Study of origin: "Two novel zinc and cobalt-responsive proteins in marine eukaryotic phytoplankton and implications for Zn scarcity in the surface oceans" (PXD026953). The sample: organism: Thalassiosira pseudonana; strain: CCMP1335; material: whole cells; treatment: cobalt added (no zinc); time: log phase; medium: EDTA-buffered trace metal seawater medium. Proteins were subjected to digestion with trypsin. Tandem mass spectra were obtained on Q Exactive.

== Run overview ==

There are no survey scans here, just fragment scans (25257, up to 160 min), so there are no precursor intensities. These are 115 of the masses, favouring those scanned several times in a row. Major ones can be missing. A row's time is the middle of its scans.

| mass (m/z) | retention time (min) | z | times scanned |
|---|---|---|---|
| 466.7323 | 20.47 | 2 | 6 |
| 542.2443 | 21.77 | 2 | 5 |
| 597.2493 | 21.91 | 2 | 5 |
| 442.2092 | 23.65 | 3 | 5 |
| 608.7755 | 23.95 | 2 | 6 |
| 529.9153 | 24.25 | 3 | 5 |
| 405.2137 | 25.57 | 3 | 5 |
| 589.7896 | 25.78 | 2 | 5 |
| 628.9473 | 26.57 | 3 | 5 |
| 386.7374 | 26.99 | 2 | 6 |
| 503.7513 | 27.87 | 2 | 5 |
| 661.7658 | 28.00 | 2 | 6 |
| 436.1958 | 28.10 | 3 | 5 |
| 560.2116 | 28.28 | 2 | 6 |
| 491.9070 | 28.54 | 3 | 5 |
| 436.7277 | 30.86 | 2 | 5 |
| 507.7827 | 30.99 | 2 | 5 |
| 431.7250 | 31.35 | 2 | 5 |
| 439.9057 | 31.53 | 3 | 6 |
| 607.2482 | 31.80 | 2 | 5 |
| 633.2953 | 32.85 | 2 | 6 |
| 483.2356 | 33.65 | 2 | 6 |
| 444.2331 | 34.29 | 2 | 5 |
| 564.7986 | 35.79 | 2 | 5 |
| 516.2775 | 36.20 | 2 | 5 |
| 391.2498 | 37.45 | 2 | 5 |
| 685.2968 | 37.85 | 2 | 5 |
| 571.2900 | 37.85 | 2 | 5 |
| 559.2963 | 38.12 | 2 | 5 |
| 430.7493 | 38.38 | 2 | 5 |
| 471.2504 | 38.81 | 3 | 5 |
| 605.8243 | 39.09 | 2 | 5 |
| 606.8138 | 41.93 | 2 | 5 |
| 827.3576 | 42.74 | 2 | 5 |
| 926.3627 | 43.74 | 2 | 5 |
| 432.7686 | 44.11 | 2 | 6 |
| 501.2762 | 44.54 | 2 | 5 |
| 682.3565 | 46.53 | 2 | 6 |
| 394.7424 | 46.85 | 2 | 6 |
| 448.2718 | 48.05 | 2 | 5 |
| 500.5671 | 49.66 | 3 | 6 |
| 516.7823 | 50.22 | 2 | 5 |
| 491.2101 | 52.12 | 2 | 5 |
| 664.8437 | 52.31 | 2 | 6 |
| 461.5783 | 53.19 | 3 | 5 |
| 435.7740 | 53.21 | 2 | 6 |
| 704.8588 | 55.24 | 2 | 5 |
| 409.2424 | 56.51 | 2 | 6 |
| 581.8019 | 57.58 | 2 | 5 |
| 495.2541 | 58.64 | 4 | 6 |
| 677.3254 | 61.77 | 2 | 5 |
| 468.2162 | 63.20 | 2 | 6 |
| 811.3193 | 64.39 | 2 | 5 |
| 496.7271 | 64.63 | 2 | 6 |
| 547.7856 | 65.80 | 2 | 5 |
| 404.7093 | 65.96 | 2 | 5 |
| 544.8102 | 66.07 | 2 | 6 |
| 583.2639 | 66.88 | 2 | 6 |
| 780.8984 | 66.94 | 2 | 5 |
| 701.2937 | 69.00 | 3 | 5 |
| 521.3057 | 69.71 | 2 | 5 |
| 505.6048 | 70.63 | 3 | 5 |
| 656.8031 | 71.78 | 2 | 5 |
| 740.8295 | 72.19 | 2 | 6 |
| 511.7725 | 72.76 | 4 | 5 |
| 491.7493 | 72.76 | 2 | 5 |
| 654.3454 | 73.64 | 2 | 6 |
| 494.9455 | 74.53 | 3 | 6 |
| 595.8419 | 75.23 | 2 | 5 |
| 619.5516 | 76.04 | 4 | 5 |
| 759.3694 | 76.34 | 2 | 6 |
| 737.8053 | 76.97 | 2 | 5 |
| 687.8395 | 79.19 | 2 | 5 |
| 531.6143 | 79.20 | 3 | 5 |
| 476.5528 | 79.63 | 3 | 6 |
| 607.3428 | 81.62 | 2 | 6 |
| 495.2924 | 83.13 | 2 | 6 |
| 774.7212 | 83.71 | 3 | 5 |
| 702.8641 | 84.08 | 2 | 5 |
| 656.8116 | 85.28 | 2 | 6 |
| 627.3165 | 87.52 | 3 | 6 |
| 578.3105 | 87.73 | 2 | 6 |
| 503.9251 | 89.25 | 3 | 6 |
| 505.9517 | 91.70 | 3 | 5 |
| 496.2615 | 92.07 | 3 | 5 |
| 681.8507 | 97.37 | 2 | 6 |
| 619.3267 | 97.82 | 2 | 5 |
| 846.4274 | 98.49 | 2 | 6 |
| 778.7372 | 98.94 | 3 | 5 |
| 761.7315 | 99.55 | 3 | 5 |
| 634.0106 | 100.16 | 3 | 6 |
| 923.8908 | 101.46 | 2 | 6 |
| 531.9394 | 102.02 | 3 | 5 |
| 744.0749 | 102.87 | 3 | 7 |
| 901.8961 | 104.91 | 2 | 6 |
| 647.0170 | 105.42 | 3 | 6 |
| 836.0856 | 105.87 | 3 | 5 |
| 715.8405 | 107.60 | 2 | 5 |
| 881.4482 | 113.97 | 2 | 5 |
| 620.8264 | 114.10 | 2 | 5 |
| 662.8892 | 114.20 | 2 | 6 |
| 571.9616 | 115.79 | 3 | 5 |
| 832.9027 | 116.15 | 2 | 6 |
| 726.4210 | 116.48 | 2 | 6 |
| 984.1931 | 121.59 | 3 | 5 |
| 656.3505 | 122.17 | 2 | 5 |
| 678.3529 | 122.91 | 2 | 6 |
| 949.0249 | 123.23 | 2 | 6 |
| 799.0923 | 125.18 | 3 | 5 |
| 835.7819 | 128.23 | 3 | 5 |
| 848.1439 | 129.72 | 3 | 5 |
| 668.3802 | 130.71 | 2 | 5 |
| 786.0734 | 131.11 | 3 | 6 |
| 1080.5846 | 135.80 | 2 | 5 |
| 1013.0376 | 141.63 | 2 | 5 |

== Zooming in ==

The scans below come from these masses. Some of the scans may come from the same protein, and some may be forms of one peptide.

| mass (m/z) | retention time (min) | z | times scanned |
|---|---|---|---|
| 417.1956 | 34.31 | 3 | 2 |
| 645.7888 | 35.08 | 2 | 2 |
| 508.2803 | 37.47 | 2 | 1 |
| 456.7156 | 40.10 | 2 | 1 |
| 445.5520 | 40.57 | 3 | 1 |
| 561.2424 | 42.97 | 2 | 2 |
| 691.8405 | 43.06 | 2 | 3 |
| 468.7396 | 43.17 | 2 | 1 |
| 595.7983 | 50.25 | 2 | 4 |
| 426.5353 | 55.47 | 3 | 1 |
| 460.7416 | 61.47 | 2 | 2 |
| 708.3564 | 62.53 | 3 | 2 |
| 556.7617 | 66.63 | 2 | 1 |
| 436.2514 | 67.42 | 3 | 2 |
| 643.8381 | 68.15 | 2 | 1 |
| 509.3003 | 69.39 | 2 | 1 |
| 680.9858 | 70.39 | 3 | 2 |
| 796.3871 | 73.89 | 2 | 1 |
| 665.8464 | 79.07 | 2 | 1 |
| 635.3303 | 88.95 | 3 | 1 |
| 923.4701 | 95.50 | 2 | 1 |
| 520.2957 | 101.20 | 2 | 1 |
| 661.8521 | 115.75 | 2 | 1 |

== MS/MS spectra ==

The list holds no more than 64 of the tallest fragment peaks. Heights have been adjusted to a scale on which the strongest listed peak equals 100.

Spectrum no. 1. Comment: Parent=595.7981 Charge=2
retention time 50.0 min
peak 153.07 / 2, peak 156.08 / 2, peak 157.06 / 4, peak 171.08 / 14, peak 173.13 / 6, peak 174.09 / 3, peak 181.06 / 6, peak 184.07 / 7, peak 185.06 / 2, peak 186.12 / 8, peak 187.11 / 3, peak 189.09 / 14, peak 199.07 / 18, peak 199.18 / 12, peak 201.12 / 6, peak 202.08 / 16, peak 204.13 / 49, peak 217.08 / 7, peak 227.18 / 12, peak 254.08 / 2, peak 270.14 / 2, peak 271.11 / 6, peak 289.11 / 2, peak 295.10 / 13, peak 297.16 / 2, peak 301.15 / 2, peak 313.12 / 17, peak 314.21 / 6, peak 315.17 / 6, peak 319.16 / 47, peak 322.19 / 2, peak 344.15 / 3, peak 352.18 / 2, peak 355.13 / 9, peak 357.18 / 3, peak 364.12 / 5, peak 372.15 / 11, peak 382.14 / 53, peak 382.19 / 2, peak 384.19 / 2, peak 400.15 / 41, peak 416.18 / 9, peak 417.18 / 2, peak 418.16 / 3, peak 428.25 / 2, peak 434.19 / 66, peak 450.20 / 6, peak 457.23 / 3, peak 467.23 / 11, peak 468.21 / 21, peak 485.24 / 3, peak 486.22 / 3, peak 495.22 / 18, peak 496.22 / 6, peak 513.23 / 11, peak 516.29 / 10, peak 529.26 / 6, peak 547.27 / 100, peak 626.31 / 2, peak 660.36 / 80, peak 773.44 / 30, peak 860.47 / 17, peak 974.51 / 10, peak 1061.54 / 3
Possible identities:
- ESNSLIIDDGK, 99%
From: Glyceraldehyde-3-phosphate dehydrogenase (GAPD4, B8C303, Thalassiosira pseudonana)
Ion assignments:
547.27 y5+
660.36 y6+
434.19 y4+
204.13 y2+
319.16 y3+
400.15 b4-H2O+
773.44 y7+
199.07 b2-H2O+
860.47 y8+
313.12 b3-H2O+
202.08 int. SN
189.09 a2+
199.18 int. LI-CO
227.18 int. LI
513.23 b5-H2O+
974.51 y9+
416.18 y4-H2O+
186.12 y2-H2O+
184.07 int. SN-H2O
217.08 b2+
201.12 int. SL
529.26 y5-H2O+
315.17 int. NSL
314.21 int. SLI
271.11 int. SNS-H2O
173.13 int. SL-CO
418.16 b4+
174.09 int. SN-CO
457.23 int. IIDD
187.11 y2-NH3+
344.15 int. IDD
1061.54 y10+
289.11 int. SNS
301.15 y3-H2O+
297.16 int. NSL-H2O
626.31 b6-H2O+
428.25 int. NSLI

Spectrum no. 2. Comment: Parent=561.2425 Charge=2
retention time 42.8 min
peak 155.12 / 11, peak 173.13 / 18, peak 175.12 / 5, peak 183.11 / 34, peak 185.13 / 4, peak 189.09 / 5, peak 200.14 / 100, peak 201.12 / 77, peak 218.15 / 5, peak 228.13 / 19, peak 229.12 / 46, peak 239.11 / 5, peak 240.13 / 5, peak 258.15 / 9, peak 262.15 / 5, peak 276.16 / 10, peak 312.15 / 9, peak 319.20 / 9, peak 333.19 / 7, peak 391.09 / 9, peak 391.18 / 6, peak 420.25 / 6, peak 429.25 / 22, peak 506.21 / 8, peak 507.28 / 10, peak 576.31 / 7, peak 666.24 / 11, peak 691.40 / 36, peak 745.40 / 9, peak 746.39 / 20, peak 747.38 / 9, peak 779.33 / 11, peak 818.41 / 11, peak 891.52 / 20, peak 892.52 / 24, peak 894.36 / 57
Possible identities:
- NIDLC[Carbamidomethyl]DDEK, 90%
- NLDLC[Carbamidomethyl]DDEK, 5%
These differ only by I and L, which have the same mass.
From: Thioredoxin domain-containing protein (THAPSDRAFT_24932, B8CCU1, Thalassiosira pseudonana)
Ion assignments, taking the likeliest candidate:
200.14 a2+
894.36 y7+
228.13 b2+
779.33 y6+
666.24 y5+
276.16 y2+
258.15 y2-H2O+
391.09 int. C[Carbamidomethyl]DD
506.21 y4+
391.18 y3+
Likely interfering peptide: VETVALSTTAK [z=2] - y2+ 218.15, b2+ 229.12, y3+ 319.20, y4+ 420.25, y5+ 507.28, y7+ 691.40

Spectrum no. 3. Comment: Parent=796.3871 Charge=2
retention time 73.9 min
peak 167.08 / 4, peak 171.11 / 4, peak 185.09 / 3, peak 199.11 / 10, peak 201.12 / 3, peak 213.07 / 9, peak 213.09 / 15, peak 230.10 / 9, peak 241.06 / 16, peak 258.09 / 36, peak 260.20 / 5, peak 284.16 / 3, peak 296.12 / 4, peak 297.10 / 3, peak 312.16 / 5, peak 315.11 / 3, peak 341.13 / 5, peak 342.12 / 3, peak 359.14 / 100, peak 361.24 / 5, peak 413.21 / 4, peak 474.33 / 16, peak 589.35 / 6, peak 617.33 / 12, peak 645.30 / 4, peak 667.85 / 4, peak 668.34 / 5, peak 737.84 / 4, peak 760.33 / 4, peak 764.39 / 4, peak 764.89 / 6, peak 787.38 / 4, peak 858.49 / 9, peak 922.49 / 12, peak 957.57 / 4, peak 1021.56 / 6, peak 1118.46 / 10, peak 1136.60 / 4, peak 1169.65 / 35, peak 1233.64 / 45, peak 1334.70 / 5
Possible identities:
- C[Carbamidomethyl]PTPDVSM[Oxidation]VDLTIK, 99%
From: Glyceraldehyde-3-phosphate dehydrogenase (GAPD4, B8C303, Thalassiosira pseudonana)
Ion assignments:
359.14 b3+
1233.64 y11+
258.09 b2+
1169.65 y11-CH4SO+
474.33 y4+
213.09 int. PD
922.49 y8+
617.33 y11++
1118.46 b10+
199.11 int. PT
858.49 y8-CH4SO+
230.10 a2+
1021.56 y9+
589.35 y5+
764.89 prec-CH4SO++ isotope
361.24 y3+
1334.70 y12+
260.20 y2+
341.13 b3-H2O+
312.16 int. PDV
764.39 prec-CH4SO++
667.85 y12++
1136.60 y10+
787.38 prec-H2O++
645.30 int. PDVSM[Oxidation]V
171.11 int. PT-CO
413.21 int. TPDV
185.09 int. PD-CO

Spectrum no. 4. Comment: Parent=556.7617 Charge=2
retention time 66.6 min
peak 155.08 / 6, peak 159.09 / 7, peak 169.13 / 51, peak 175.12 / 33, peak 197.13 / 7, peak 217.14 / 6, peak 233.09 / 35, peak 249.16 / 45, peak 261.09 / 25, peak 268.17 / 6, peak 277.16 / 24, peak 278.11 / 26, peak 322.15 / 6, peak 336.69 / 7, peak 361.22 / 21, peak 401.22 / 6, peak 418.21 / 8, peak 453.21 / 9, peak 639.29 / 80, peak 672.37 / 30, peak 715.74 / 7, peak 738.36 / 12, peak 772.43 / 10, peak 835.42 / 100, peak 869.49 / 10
Possible identities:
- YNPVWYDR, 99%
From: DUF7495 domain-containing protein (THAPS_7256, B5YNS5, Thalassiosira pseudonana)
Ion assignments:
835.42 y6+
639.29 y4+
169.13 int. PV-CO
175.12 y1+
278.11 b2+
261.09 b2-NH3+
738.36 y5+
453.21 y3+
418.21 y6++
197.13 int. PV
159.09 Imm-W

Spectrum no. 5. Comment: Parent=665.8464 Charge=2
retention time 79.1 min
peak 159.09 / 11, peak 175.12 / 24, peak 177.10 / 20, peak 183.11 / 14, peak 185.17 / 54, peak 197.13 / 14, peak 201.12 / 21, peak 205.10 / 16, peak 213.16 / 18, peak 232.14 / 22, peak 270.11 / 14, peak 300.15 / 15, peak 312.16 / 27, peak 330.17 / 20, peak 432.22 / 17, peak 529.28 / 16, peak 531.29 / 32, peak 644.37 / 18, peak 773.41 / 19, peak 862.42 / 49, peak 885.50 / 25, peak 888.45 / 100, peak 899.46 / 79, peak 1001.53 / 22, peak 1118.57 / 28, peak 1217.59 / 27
Possible identities:
- ISEIDEIVAEGR, 99%
From: Uncharacterized protein (THAPSDRAFT_6089, B8C5I7, Thalassiosira pseudonana)
Ion assignments:
888.45 y8+
185.17 int. IV-CO
531.29 y5+
312.16 b3-H2O+
1217.59 y11+
175.12 y1+
232.14 y2+
1001.53 y9+
201.12 b2+
330.17 b3+
773.41 y7+
644.37 y6+
213.16 int. IV
432.22 y4+
300.15 int. VAE
183.11 b2-H2O+

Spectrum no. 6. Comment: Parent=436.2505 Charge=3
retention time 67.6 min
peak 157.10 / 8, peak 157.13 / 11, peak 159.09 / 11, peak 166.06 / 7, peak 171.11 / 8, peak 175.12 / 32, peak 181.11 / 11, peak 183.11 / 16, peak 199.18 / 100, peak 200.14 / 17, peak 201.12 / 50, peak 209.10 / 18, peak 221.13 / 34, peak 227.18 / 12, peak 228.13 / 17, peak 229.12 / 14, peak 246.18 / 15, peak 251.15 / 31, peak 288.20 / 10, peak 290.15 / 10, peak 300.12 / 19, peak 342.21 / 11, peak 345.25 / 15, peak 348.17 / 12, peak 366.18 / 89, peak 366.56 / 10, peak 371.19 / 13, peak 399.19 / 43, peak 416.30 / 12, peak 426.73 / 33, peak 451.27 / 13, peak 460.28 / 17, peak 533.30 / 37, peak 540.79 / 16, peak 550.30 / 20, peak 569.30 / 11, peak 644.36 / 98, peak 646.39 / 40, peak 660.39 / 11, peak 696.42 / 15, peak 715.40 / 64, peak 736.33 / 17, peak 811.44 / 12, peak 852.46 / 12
Possible identities:
- LIDLHAPSDVVK, 99%
From: RS20, ribosomal protein 20 40S small ribosomal subunit (RS20, B8C138, Thalassiosira pseudonana)
Ion assignments:
199.18 a2+
644.36 y6+
366.18 int. DLH
715.40 y7+
399.19 int. PSDV
426.73 y8++
300.12 int. PSD
460.28 y4+
540.79 y10++
345.25 y3+
246.18 y2+
227.18 b2+
852.46 y8+
342.21 b3+

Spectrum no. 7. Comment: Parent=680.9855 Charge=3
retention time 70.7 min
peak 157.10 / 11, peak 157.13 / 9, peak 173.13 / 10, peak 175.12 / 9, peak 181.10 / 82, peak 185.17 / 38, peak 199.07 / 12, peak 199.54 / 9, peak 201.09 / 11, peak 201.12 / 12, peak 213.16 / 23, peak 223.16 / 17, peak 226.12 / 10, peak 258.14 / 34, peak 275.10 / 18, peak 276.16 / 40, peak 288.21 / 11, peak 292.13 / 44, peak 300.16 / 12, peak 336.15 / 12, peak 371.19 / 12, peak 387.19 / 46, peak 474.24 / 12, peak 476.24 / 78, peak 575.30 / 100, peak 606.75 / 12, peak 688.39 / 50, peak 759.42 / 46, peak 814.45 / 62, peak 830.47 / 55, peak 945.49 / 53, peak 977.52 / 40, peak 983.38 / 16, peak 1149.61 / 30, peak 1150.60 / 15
Possible identities:
- YQDM[Oxidation]ADKDLDAAIVAEEK, 99%
From: Thioredoxin domain-containing protein (THAPSDRAFT_24932, B8CCU1, Thalassiosira pseudonana)
Ion assignments:
575.30 y5+
476.24 y4+
830.47 y8+
945.49 y9+
688.39 y6+
387.19 y3-H2O+
759.42 y7+
292.13 b2+
276.16 y2+
185.17 int. IV-CO
258.14 y2-H2O+
213.16 int. IV
275.10 b2-NH3+
983.38 b8+
371.19 int. LDAA
300.16 int. LDA
201.09 int. AE

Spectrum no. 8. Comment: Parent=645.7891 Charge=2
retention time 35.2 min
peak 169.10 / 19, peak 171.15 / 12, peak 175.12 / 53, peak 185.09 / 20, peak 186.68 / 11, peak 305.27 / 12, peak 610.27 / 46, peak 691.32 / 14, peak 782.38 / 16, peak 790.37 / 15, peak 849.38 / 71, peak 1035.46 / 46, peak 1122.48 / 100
Possible identities:
- APSGEGTNTWDR, 99%
From: RS20, ribosomal protein 20 40S small ribosomal subunit (RS20, B8C138, Thalassiosira pseudonana)
Ion assignments:
1122.48 y10+
849.38 y7+
175.12 y1+
1035.46 y9+
610.27 y11++
185.09 int. PS
169.10 b2+
691.32 y5+

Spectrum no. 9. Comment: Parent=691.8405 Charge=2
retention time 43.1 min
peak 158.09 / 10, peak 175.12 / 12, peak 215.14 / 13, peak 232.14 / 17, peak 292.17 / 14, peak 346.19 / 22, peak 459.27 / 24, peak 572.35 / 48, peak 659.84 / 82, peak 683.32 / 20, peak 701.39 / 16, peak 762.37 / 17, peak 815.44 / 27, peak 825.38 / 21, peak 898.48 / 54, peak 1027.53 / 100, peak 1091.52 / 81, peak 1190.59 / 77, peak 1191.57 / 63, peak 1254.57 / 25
Possible identities:
- KYEM[Oxidation]NELLNGR, 99%
From: Chlorophyll a-b binding protein, chloroplastic (THAPSDRAFT_bd1160, B8LE60, Thalassiosira pseudonana)
Ion assignments:
1027.53 y9-CH4SO+
659.84 prec-CH4SO++
1091.52 y9+
1190.59 y10-CH4SO+
898.48 y8-CH4SO+
572.35 y5+
815.44 y7+
1254.57 y10+
459.27 y4+
346.19 y3+
232.14 y2+
701.39 y6+
292.17 b2+
175.12 y1+
158.09 y1-NH3+

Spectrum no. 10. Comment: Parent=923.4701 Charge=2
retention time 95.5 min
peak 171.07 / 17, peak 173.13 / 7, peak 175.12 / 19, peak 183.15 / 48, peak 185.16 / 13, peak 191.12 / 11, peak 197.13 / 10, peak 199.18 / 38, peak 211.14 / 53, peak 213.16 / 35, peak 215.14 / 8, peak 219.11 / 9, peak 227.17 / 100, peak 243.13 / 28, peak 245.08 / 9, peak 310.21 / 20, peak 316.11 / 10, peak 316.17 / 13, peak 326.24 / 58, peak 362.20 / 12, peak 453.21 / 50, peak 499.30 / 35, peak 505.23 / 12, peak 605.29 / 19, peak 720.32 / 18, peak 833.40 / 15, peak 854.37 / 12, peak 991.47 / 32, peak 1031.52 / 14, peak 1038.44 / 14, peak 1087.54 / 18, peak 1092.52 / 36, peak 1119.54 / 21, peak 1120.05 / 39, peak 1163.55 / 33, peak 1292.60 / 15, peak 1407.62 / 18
Possible identities:
- ILVLDEATSALDNESQK, 90%
From: ABC transporter multi-drug efflux transporter-like protein (THAPSDRAFT_36837, B8CA11, Thalassiosira pseudonana)
Ion assignments:
227.17 b2+
326.24 b3+
199.18 a2+
1092.52 y10+
213.16 int. LV
1163.55 y11+
991.47 y9+
605.29 y5+
720.32 y6+
1407.62 y13+
1292.60 y12+
833.40 y7+
185.16 int. LV-CO
362.20 y3+
316.11 int. DEA
245.08 int. DE

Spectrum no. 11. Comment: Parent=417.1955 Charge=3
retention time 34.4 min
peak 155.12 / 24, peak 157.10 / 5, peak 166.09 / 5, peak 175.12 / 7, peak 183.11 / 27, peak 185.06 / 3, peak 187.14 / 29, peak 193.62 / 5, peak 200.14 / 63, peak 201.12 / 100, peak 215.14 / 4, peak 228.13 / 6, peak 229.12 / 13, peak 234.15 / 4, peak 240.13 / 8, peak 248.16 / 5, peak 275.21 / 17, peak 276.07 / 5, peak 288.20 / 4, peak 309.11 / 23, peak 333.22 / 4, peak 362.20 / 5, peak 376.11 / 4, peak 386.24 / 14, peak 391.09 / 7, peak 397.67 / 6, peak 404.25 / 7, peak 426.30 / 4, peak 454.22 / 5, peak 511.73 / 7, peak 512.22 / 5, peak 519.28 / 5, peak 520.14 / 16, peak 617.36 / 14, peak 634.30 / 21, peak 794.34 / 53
Relative to scan 2, the neutral mass is about 128.09 Da heavier. Recurring here: scan 2's b2+. Shifted by that mass: scan 2's y2+ to 404.25 (y3+ here), y3+ to 519.28 (y4+ here), y4+ to 634.30 (y5+ here), y5+ to 794.34 (y6+ here).
Possible identities:
- NIDLC[Carbamidomethyl]DDEKK, 90%
- NLDLC[Carbamidomethyl]DDEKK, 5%
These differ only by I and L, which have the same mass.
From: Thioredoxin domain-containing protein (THAPSDRAFT_24932, B8CCU1, Thalassiosira pseudonana)
Ion assignments, taking the likeliest candidate:
200.14 a2+
794.34 y6+
634.30 y5+
275.21 y2+
520.14 int. C[Carbamidomethyl]DDE
386.24 y3-H2O+
391.09 int. C[Carbamidomethyl]DD
511.73 y8++
404.25 y3+
228.13 b2+
397.67 y6++
193.62 y3-H2O++
519.28 y4+
454.22 y7++

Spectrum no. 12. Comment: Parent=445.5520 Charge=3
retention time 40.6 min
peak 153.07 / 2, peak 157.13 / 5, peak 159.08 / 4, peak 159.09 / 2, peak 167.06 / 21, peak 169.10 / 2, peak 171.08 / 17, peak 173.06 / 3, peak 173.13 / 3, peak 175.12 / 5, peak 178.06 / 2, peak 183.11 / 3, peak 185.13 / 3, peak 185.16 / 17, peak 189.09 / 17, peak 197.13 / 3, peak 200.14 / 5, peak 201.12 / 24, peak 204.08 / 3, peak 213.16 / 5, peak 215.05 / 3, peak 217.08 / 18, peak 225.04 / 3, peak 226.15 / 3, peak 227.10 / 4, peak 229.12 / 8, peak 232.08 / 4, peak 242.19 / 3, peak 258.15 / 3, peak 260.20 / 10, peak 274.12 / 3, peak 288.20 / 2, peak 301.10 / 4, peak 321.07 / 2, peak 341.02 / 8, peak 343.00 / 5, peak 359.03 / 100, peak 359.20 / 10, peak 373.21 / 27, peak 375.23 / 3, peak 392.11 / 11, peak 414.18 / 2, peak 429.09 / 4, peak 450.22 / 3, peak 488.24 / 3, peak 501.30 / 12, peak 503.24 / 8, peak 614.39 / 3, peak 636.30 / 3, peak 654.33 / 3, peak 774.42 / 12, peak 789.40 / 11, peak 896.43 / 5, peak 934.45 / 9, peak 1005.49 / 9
Possible identities:
- TDIAC[Carbamidomethyl]C[Carbamidomethyl]IKPEK, 99%
From: DUF7495 domain-containing protein (THAPS_7256, B5YNS5, Thalassiosira pseudonana)
Ion assignments:
373.21 y3+
217.08 b2+
189.09 a2+
501.30 y4+
774.42 y6+
392.11 int. AC[Carbamidomethyl]C[Carbamidomethyl]
934.45 y7+
1005.49 y8+
503.24 y8++
258.15 y2-H2O+
614.39 y5+

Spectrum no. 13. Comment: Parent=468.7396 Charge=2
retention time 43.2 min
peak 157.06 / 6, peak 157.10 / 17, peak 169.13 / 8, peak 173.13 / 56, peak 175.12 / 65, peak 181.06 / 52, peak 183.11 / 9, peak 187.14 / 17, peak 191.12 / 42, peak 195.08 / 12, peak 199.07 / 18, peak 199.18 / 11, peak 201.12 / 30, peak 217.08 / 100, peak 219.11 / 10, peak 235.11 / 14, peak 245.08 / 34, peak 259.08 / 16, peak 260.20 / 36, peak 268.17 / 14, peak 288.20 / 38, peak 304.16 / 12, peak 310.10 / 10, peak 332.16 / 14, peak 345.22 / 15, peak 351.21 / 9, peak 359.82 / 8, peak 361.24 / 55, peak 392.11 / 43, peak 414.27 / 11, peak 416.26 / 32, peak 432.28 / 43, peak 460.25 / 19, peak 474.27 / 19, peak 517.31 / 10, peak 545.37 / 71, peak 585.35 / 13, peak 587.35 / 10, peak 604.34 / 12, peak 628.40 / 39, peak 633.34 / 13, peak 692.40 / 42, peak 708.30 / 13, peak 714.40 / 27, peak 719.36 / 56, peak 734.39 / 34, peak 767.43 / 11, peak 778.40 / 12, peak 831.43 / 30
Possible identities:
- DEM[Oxidation]LATLK, 99%
From: Glyceraldehyde-3-phosphate dehydrogenase (GAPD4, B8C303, Thalassiosira pseudonana)
Ion assignments:
217.08 a2+
545.37 y5+
361.24 y3+
392.11 b3+
432.28 y4+
692.40 y6+
628.40 y6-CH4SO+
260.20 y2+
245.08 b2+
332.16 int. M[Oxidation]LA
414.27 y4-H2O+

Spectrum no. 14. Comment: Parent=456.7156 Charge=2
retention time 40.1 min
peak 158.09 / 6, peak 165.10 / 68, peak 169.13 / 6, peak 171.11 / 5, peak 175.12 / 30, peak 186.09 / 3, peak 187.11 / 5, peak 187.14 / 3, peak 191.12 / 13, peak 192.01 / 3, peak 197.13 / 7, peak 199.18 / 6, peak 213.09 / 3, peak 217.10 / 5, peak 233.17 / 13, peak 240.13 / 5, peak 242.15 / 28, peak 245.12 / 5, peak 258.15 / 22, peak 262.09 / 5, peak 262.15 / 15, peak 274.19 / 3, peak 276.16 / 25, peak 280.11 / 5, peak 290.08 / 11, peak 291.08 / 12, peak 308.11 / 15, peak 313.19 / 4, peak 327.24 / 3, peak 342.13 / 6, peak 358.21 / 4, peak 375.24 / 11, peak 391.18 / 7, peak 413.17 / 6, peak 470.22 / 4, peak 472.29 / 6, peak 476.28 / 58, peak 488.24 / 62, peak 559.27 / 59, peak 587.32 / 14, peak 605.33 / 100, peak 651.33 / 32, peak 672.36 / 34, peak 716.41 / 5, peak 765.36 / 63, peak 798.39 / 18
Possible identities:
- FC[Carbamidomethyl]ETLSR, 99%
From: DUF7495 domain-containing protein (THAPS_7256, B5YNS5, Thalassiosira pseudonana)
Ion assignments:
605.33 y5+
765.36 y6+
476.28 y4+
175.12 y1+
262.15 y2+
308.11 b2+
587.32 y5-H2O+
375.24 y3+
158.09 y1-NH3+
245.12 y2-NH3+
280.11 a2+
358.21 y3-NH3+

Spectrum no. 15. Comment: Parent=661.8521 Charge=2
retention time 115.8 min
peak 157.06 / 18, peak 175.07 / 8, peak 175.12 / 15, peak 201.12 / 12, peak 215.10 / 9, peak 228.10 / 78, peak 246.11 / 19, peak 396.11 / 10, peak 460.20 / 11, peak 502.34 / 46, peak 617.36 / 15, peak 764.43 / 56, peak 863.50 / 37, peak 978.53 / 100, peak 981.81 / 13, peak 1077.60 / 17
Possible identities:
- SSAVDVFDTLLR, 99%
From: ABC transporter multi-drug efflux transporter-like protein (THAPSDRAFT_36837, B8CA11, Thalassiosira pseudonana)
Ion assignments:
978.53 y8+
228.10 b3-H2O+
764.43 y6+
502.34 y4+
863.50 y7+
246.11 b3+
157.06 b2-H2O+
1077.60 y9+
175.12 y1+
617.36 y5+
460.20 b5+
215.10 int. VD
175.07 b2+

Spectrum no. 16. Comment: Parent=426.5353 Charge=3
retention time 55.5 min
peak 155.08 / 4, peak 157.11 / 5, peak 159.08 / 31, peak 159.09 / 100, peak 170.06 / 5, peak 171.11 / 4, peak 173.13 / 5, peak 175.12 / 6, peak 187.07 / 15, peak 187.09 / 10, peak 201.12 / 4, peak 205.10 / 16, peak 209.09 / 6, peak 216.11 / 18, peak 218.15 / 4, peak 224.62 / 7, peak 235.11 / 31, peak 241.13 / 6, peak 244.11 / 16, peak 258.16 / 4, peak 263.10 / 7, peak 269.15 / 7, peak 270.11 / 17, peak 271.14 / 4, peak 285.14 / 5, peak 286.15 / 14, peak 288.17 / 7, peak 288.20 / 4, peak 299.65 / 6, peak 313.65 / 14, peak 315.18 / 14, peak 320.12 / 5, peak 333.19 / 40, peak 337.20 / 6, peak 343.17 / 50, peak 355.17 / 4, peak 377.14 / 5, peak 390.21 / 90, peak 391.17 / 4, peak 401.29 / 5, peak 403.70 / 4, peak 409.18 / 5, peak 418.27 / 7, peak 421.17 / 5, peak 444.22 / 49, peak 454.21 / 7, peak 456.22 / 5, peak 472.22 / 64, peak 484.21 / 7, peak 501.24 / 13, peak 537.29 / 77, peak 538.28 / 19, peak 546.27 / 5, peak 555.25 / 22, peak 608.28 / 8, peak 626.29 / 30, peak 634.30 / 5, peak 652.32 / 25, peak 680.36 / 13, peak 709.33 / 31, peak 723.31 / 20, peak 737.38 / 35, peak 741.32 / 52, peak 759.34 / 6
Possible identities:
- GEREPGDFGWK, 99%
From: Chlorophyll a-b binding protein, chloroplastic (THAPSDRAFT_bd1160, B8LE60, Thalassiosira pseudonana)
Ion assignments:
159.09 Imm-W
390.21 y3+
537.29 y4+
472.22 b4+
741.32 b7+
343.17 b3+
444.22 a4+
333.19 y2+
709.33 y6+
235.11 int. DF-CO
159.08 a2+
626.29 b6+
652.32 y5+
723.31 b7-H2O+
216.11 int. GW-CO
270.11 int. PGD
244.11 int. GW
205.10 int. FG
187.07 b2+
315.18 a3+
313.65 b6++
286.15 int. ER
608.28 b6-H2O+
263.10 int. DF
454.21 b4-H2O+
269.15 y4++
546.27 y9++
320.12 int. GDF
285.14 b5++
377.14 int. GDFG
634.30 y5-H2O+
403.70 y7++
355.17 y6++
155.08 int. PG
258.16 int. ER-CO

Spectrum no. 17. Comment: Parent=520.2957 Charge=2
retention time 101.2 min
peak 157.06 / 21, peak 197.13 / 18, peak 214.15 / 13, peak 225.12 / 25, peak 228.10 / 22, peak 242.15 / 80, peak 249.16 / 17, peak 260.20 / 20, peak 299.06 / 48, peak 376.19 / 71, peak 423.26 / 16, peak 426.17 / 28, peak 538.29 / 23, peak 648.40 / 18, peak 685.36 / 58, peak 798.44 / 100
Possible identities:
- IQLFDYLK, 99%
From: SAR DNA-binding protein (THAPSDRAFT_22635, B8C288, Thalassiosira pseudonana)
Ion assignments:
798.44 y6+
242.15 b2+
376.19 int. LFD
685.36 y5+
426.17 int. FDY
225.12 b2-NH3+
538.29 y4+
260.20 y2+
423.26 y3+
214.15 a2+

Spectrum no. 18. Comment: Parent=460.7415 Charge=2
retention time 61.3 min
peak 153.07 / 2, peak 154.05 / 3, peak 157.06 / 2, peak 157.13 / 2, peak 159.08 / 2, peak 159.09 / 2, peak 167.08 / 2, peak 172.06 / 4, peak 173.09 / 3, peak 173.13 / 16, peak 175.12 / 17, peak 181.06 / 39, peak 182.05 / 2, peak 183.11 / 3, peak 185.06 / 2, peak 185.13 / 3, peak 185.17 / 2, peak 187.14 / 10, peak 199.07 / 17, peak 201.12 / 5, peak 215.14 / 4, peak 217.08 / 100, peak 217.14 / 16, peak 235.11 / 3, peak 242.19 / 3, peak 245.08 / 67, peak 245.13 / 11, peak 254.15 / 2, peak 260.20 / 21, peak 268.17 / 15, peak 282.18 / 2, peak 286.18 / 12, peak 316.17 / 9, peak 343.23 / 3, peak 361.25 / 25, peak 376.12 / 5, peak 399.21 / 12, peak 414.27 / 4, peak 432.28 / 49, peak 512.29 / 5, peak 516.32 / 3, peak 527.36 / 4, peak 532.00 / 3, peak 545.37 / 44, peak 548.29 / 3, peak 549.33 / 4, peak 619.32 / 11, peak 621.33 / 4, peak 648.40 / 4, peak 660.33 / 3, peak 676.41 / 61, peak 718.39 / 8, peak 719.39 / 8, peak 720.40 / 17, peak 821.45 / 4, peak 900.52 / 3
Against scan 13, this peptide measures about 16.00 Da lighter. Recurring here: that scan's b2+, y2+, y3+, y4+ and y5+. Moved by the same mass: scan 13's b3+ to 376.12, y6+ to 676.41.
Possible identities:
- DEMLATLK, 99%
From: Glyceraldehyde-3-phosphate dehydrogenase (GAPD4, B8C303, Thalassiosira pseudonana)
Ion assignments:
217.08 a2+
245.08 b2+
676.41 y6+
432.28 y4+
545.37 y5+
361.25 y3+
260.20 y2+
217.14 int. ML-CO
268.17 int. LAT-H2O
286.18 int. LAT
245.13 int. ML
187.14 int. TL-CO
316.17 int. MLA
376.12 b3+
527.36 y5-H2O+
414.27 y4-H2O+
215.14 int. TL
185.13 int. LA
173.09 int. AT
343.23 y3-H2O+
242.19 y2-H2O+
157.13 int. LA-CO

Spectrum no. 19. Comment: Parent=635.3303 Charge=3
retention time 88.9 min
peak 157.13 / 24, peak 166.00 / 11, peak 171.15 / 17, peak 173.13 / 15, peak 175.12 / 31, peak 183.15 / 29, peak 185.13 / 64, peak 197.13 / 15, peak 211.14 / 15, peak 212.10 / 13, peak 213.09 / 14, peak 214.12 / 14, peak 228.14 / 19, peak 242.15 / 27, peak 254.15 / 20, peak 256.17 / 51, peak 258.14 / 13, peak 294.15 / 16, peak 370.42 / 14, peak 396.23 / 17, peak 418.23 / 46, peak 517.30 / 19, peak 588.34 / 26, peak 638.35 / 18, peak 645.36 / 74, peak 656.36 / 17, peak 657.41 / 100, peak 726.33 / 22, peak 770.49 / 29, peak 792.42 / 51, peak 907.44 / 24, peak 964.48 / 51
Possible identities:
- IAALESAVNAGDFGAVAAEK, 99%
From: Photosystem II Psb31 protein domain-containing protein (THAPSDRAFT_24769, B8CC14, Thalassiosira pseudonana)
Ion assignments:
645.36 y7+
185.13 b2+
964.48 y10+
792.42 y8+
256.17 b3+
418.23 y4+
242.15 int. AVA
588.34 y6+
157.13 a2+
907.44 y9+
517.30 y5+
228.14 int. GAV
638.35 b7-H2O+
656.36 b7+
214.12 int. VN
258.14 y2-H2O+

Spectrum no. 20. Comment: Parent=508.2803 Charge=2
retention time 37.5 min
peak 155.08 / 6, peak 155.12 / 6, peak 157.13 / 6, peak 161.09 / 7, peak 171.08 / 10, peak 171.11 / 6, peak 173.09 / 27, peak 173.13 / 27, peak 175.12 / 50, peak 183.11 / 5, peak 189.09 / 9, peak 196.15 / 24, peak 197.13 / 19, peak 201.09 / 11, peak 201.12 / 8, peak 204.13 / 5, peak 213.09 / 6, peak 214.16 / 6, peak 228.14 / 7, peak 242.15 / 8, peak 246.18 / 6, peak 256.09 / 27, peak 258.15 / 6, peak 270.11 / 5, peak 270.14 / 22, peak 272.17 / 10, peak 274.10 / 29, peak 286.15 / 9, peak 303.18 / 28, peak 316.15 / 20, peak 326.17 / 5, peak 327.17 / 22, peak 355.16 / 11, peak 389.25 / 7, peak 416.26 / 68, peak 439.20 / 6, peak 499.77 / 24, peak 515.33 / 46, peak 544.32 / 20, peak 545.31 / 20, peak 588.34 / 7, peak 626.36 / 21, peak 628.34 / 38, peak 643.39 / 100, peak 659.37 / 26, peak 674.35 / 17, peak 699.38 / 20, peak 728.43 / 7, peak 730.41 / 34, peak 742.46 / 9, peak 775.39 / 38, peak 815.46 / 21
Possible identities:
- GDTVQVIQR, 99%
From: Large ribosomal subunit protein uL24 C-terminal domain-containing protein (THAPS_23584, B5YNN6, Thalassiosira pseudonana)
Ion assignments:
643.39 y5+
416.26 y3+
175.12 y1+
515.33 y4+
274.10 b3+
303.18 y2+
256.09 b3-H2O+
173.13 int. TV-CO
499.77 prec-NH3++
626.36 y5-NH3+
316.15 int. DTV
355.16 b4-H2O+
286.15 y2-NH3+
742.46 y6+
242.15 int. IQ
201.12 int. TV
228.14 int. VQ
214.16 int. IQ-CO
183.11 int. TV-H2O

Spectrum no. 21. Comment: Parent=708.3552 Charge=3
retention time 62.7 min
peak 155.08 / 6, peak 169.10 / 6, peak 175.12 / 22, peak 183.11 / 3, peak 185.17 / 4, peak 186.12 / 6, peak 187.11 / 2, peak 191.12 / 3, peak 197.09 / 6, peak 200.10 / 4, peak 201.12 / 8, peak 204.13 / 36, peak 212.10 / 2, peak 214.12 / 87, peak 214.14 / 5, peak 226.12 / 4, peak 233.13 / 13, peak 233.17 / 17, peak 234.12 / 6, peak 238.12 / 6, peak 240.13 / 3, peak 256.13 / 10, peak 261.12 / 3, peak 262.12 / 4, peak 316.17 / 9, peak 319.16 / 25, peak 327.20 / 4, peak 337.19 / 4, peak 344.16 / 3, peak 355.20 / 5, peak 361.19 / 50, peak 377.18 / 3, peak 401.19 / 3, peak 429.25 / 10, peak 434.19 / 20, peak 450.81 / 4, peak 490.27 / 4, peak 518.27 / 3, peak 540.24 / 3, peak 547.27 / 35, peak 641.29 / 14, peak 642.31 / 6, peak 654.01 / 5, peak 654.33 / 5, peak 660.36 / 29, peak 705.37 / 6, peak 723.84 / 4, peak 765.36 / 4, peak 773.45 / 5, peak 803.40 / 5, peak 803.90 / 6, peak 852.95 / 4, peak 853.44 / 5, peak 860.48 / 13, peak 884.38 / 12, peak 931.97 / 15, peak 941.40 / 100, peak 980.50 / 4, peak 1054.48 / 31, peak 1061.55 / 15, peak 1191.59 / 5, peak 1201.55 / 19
Against scan 1, the neutral mass is about 932.46 Da heavier. Recurring here: that scan's y2+, y3+, y4+, y5+, y6+, y7+, y8+ and y10+.
Possible identities:
- YPGTVTADKESNSLIIDDGK, 99%
From: Glyceraldehyde-3-phosphate dehydrogenase (GAPD4, B8C303, Thalassiosira pseudonana)
Ion assignments:
204.13 y2+
547.27 y5+
660.36 y6+
319.16 y3+
434.19 y4+
1061.55 y10+
931.97 y18++
860.48 y8+
233.13 a2+
256.13 int. PGT
803.90 y15++ isotope
238.12 int. PGT-H2O
186.12 y2-H2O+
355.20 int. PGTV
803.40 y15++
773.45 y7+
654.01 y19+++
490.27 a5+
852.95 y16++
980.50 y19++
723.84 b14-NH3++
518.27 b5+
261.12 b2+
187.11 y2-NH3+

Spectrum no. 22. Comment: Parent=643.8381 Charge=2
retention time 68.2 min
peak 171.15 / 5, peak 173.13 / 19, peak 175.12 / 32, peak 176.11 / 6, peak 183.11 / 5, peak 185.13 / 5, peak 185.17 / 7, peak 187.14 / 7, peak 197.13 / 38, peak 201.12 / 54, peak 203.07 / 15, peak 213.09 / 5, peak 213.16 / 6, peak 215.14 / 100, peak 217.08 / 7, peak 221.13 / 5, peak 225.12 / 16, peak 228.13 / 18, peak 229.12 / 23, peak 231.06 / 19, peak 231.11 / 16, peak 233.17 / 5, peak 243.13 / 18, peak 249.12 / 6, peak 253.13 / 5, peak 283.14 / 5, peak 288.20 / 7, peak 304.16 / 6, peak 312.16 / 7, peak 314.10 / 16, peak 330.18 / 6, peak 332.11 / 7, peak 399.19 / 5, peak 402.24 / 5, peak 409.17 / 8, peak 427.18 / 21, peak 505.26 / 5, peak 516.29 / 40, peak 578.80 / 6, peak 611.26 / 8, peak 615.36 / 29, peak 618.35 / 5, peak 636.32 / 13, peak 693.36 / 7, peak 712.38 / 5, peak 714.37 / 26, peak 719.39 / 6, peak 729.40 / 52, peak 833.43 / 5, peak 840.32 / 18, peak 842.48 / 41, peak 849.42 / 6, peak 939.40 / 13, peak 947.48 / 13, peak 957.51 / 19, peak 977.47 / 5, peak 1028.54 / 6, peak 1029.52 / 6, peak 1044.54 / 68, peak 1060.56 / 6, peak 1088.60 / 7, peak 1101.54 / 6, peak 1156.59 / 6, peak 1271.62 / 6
Possible identities:
- EISDLNVNNLR, 99%
From: ABC transporter multi-drug efflux transporter-like protein (THAPSDRAFT_36837, B8CA11, Thalassiosira pseudonana)
Ion assignments:
215.14 a2+
1044.54 y9+
201.12 int. IS
729.40 y6+
842.48 y7+
516.29 y4+
175.12 y1+
615.36 y5+
229.12 int. DL
427.18 b4-H2O+
957.51 y8+
173.13 int. IS-CO
228.13 int. LN
243.13 b2+
225.12 b2-H2O+
203.07 int. SD
312.16 b3-H2O+
288.20 y2+
183.11 int. IS-H2O
402.24 y3+
712.38 y6-NH3+

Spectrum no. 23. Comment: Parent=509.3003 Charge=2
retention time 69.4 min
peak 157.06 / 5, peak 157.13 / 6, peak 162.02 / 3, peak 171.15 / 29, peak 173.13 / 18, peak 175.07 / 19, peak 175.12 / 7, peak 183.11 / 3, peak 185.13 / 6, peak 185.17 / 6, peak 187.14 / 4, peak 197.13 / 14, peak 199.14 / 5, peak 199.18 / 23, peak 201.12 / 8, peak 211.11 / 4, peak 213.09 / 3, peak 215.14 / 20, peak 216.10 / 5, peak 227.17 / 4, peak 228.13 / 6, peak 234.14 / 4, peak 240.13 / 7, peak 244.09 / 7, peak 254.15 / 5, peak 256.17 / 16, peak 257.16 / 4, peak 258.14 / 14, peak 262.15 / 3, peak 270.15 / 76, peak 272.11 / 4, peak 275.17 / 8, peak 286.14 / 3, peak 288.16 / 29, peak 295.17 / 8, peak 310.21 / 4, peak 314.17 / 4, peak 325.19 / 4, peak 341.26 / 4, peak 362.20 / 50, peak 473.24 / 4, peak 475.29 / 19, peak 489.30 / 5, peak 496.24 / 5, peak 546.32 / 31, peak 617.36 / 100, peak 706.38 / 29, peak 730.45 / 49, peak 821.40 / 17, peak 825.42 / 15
Possible identities:
- SSLIAAISQK, 99%
From: PsbP C-terminal domain-containing protein (THAPSDRAFT_2770, B8BVA7, Thalassiosira pseudonana)
Ion assignments:
617.36 y6+
270.15 b3-H2O+
362.20 y3+
730.45 y7+
546.32 y5+
288.16 b3+
199.18 int. LI-CO
175.07 b2+
475.29 y4+
173.13 int. SL-CO
256.17 int. IAA
258.14 y2-NH3+
275.17 y2+
201.12 int. SL
185.13 int. IA
157.13 int. IA-CO
216.10 int. SQ
157.06 b2-H2O+
257.16 y2-H2O+
227.17 int. LI
183.11 int. SL-H2O

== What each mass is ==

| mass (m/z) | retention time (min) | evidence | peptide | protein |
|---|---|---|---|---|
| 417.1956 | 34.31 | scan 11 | NIDLC[Carbamidomethyl]DDEKK | Thioredoxin domain-containing protein (B8CCU1) |
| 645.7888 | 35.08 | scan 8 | APSGEGTNTWDR | RS20 |
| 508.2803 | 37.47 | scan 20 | GDTVQVIQR | Large ribosomal subunit protein uL24 C-terminal domain-containing protein (B5YNN6) |
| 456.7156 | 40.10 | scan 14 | FC[Carbamidomethyl]ETLSR | DUF7495 domain-containing protein (B5YNS5) |
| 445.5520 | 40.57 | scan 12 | TDIAC[Carbamidomethyl]C[Carbamidomethyl]IKPEK | DUF7495 domain-containing protein (B5YNS5) |
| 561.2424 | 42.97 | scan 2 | NIDLC[Carbamidomethyl]DDEK | Thioredoxin domain-containing protein (B8CCU1) |
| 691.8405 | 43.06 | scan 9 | KYEM[Oxidation]NELLNGR | Chlorophyll a-b binding protein, chloroplastic (B8LE60) |
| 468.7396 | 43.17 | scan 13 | DEM[Oxidation]LATLK | GAPD4 |
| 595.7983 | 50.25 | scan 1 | ESNSLIIDDGK | GAPD4 |
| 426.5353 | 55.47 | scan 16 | GEREPGDFGWK | Chlorophyll a-b binding protein, chloroplastic (B8LE60) |
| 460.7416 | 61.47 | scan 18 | DEMLATLK | GAPD4 |
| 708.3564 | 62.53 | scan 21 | YPGTVTADKESNSLIIDDGK | GAPD4 |
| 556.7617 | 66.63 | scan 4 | YNPVWYDR | DUF7495 domain-containing protein (B5YNS5) |
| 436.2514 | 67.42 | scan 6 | LIDLHAPSDVVK | RS20 |
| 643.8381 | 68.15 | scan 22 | EISDLNVNNLR | ABC transporter multi-drug efflux transporter-like protein (B8CA11) |
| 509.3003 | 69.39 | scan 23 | SSLIAAISQK | PsbP C-terminal domain-containing protein (B8BVA7) |
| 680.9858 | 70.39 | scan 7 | YQDM[Oxidation]ADKDLDAAIVAEEK | Thioredoxin domain-containing protein (B8CCU1) |
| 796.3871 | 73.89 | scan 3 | C[Carbamidomethyl]PTPDVSM[Oxidation]VDLTIK | GAPD4 |
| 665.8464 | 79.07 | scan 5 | ISEIDEIVAEGR | Uncharacterized protein (B8C5I7) |
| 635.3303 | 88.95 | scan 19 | IAALESAVNAGDFGAVAAEK | Photosystem II Psb31 protein domain-containing protein (B8CC14) |
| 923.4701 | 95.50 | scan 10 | ILVLDEATSALDNESQK | ABC transporter multi-drug efflux transporter-like protein (B8CA11) |
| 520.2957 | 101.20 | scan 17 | IQLFDYLK | SAR DNA-binding protein (B8C288) |
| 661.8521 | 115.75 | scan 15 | SSAVDVFDTLLR | ABC transporter multi-drug efflux transporter-like protein (B8CA11) |

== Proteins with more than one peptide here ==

- Scans 1, 3, 13, 18 and 21: 4 peptides of Glyceraldehyde-3-phosphate dehydrogenase (GAPD4, B8C303, Thalassiosira pseudonana). These scans cover residues 56-75, 243-256 and 264-271 of its 344 residues.
- Scans 2, 7 and 11: 3 peptides of Thioredoxin domain-containing protein (THAPSDRAFT_24932, B8CCU1, Thalassiosira pseudonana). These scans cover residues 128-137 and 143-160 of its 216 residues.
- Scans 4, 12 and 14: 3 peptides of DUF7495 domain-containing protein (THAPS_7256, B5YNS5, Thalassiosira pseudonana). These scans cover residues 304-311, 896-906 and 939-945 of its 1033 residues.
- Scans 6 and 8: 2 peptides of RS20, ribosomal protein 20 40S small ribosomal subunit (RS20, B8C138, Thalassiosira pseudonana). These scans cover residues 73-84 and 93-104 of its 124 residues.
- Scans 9 and 16: 2 peptides of Chlorophyll a-b binding protein, chloroplastic (THAPSDRAFT_bd1160, B8LE60, Thalassiosira pseudonana). These scans cover residues 76-86 and 98-108 of its 131 residues.
- Scans 10, 15 and 22: 3 peptides of ABC transporter multi-drug efflux transporter-like protein (THAPSDRAFT_36837, B8CA11, Thalassiosira pseudonana). These scans cover residues 336-347, 1106-1116 and 1200-1216 of its 1292 residues.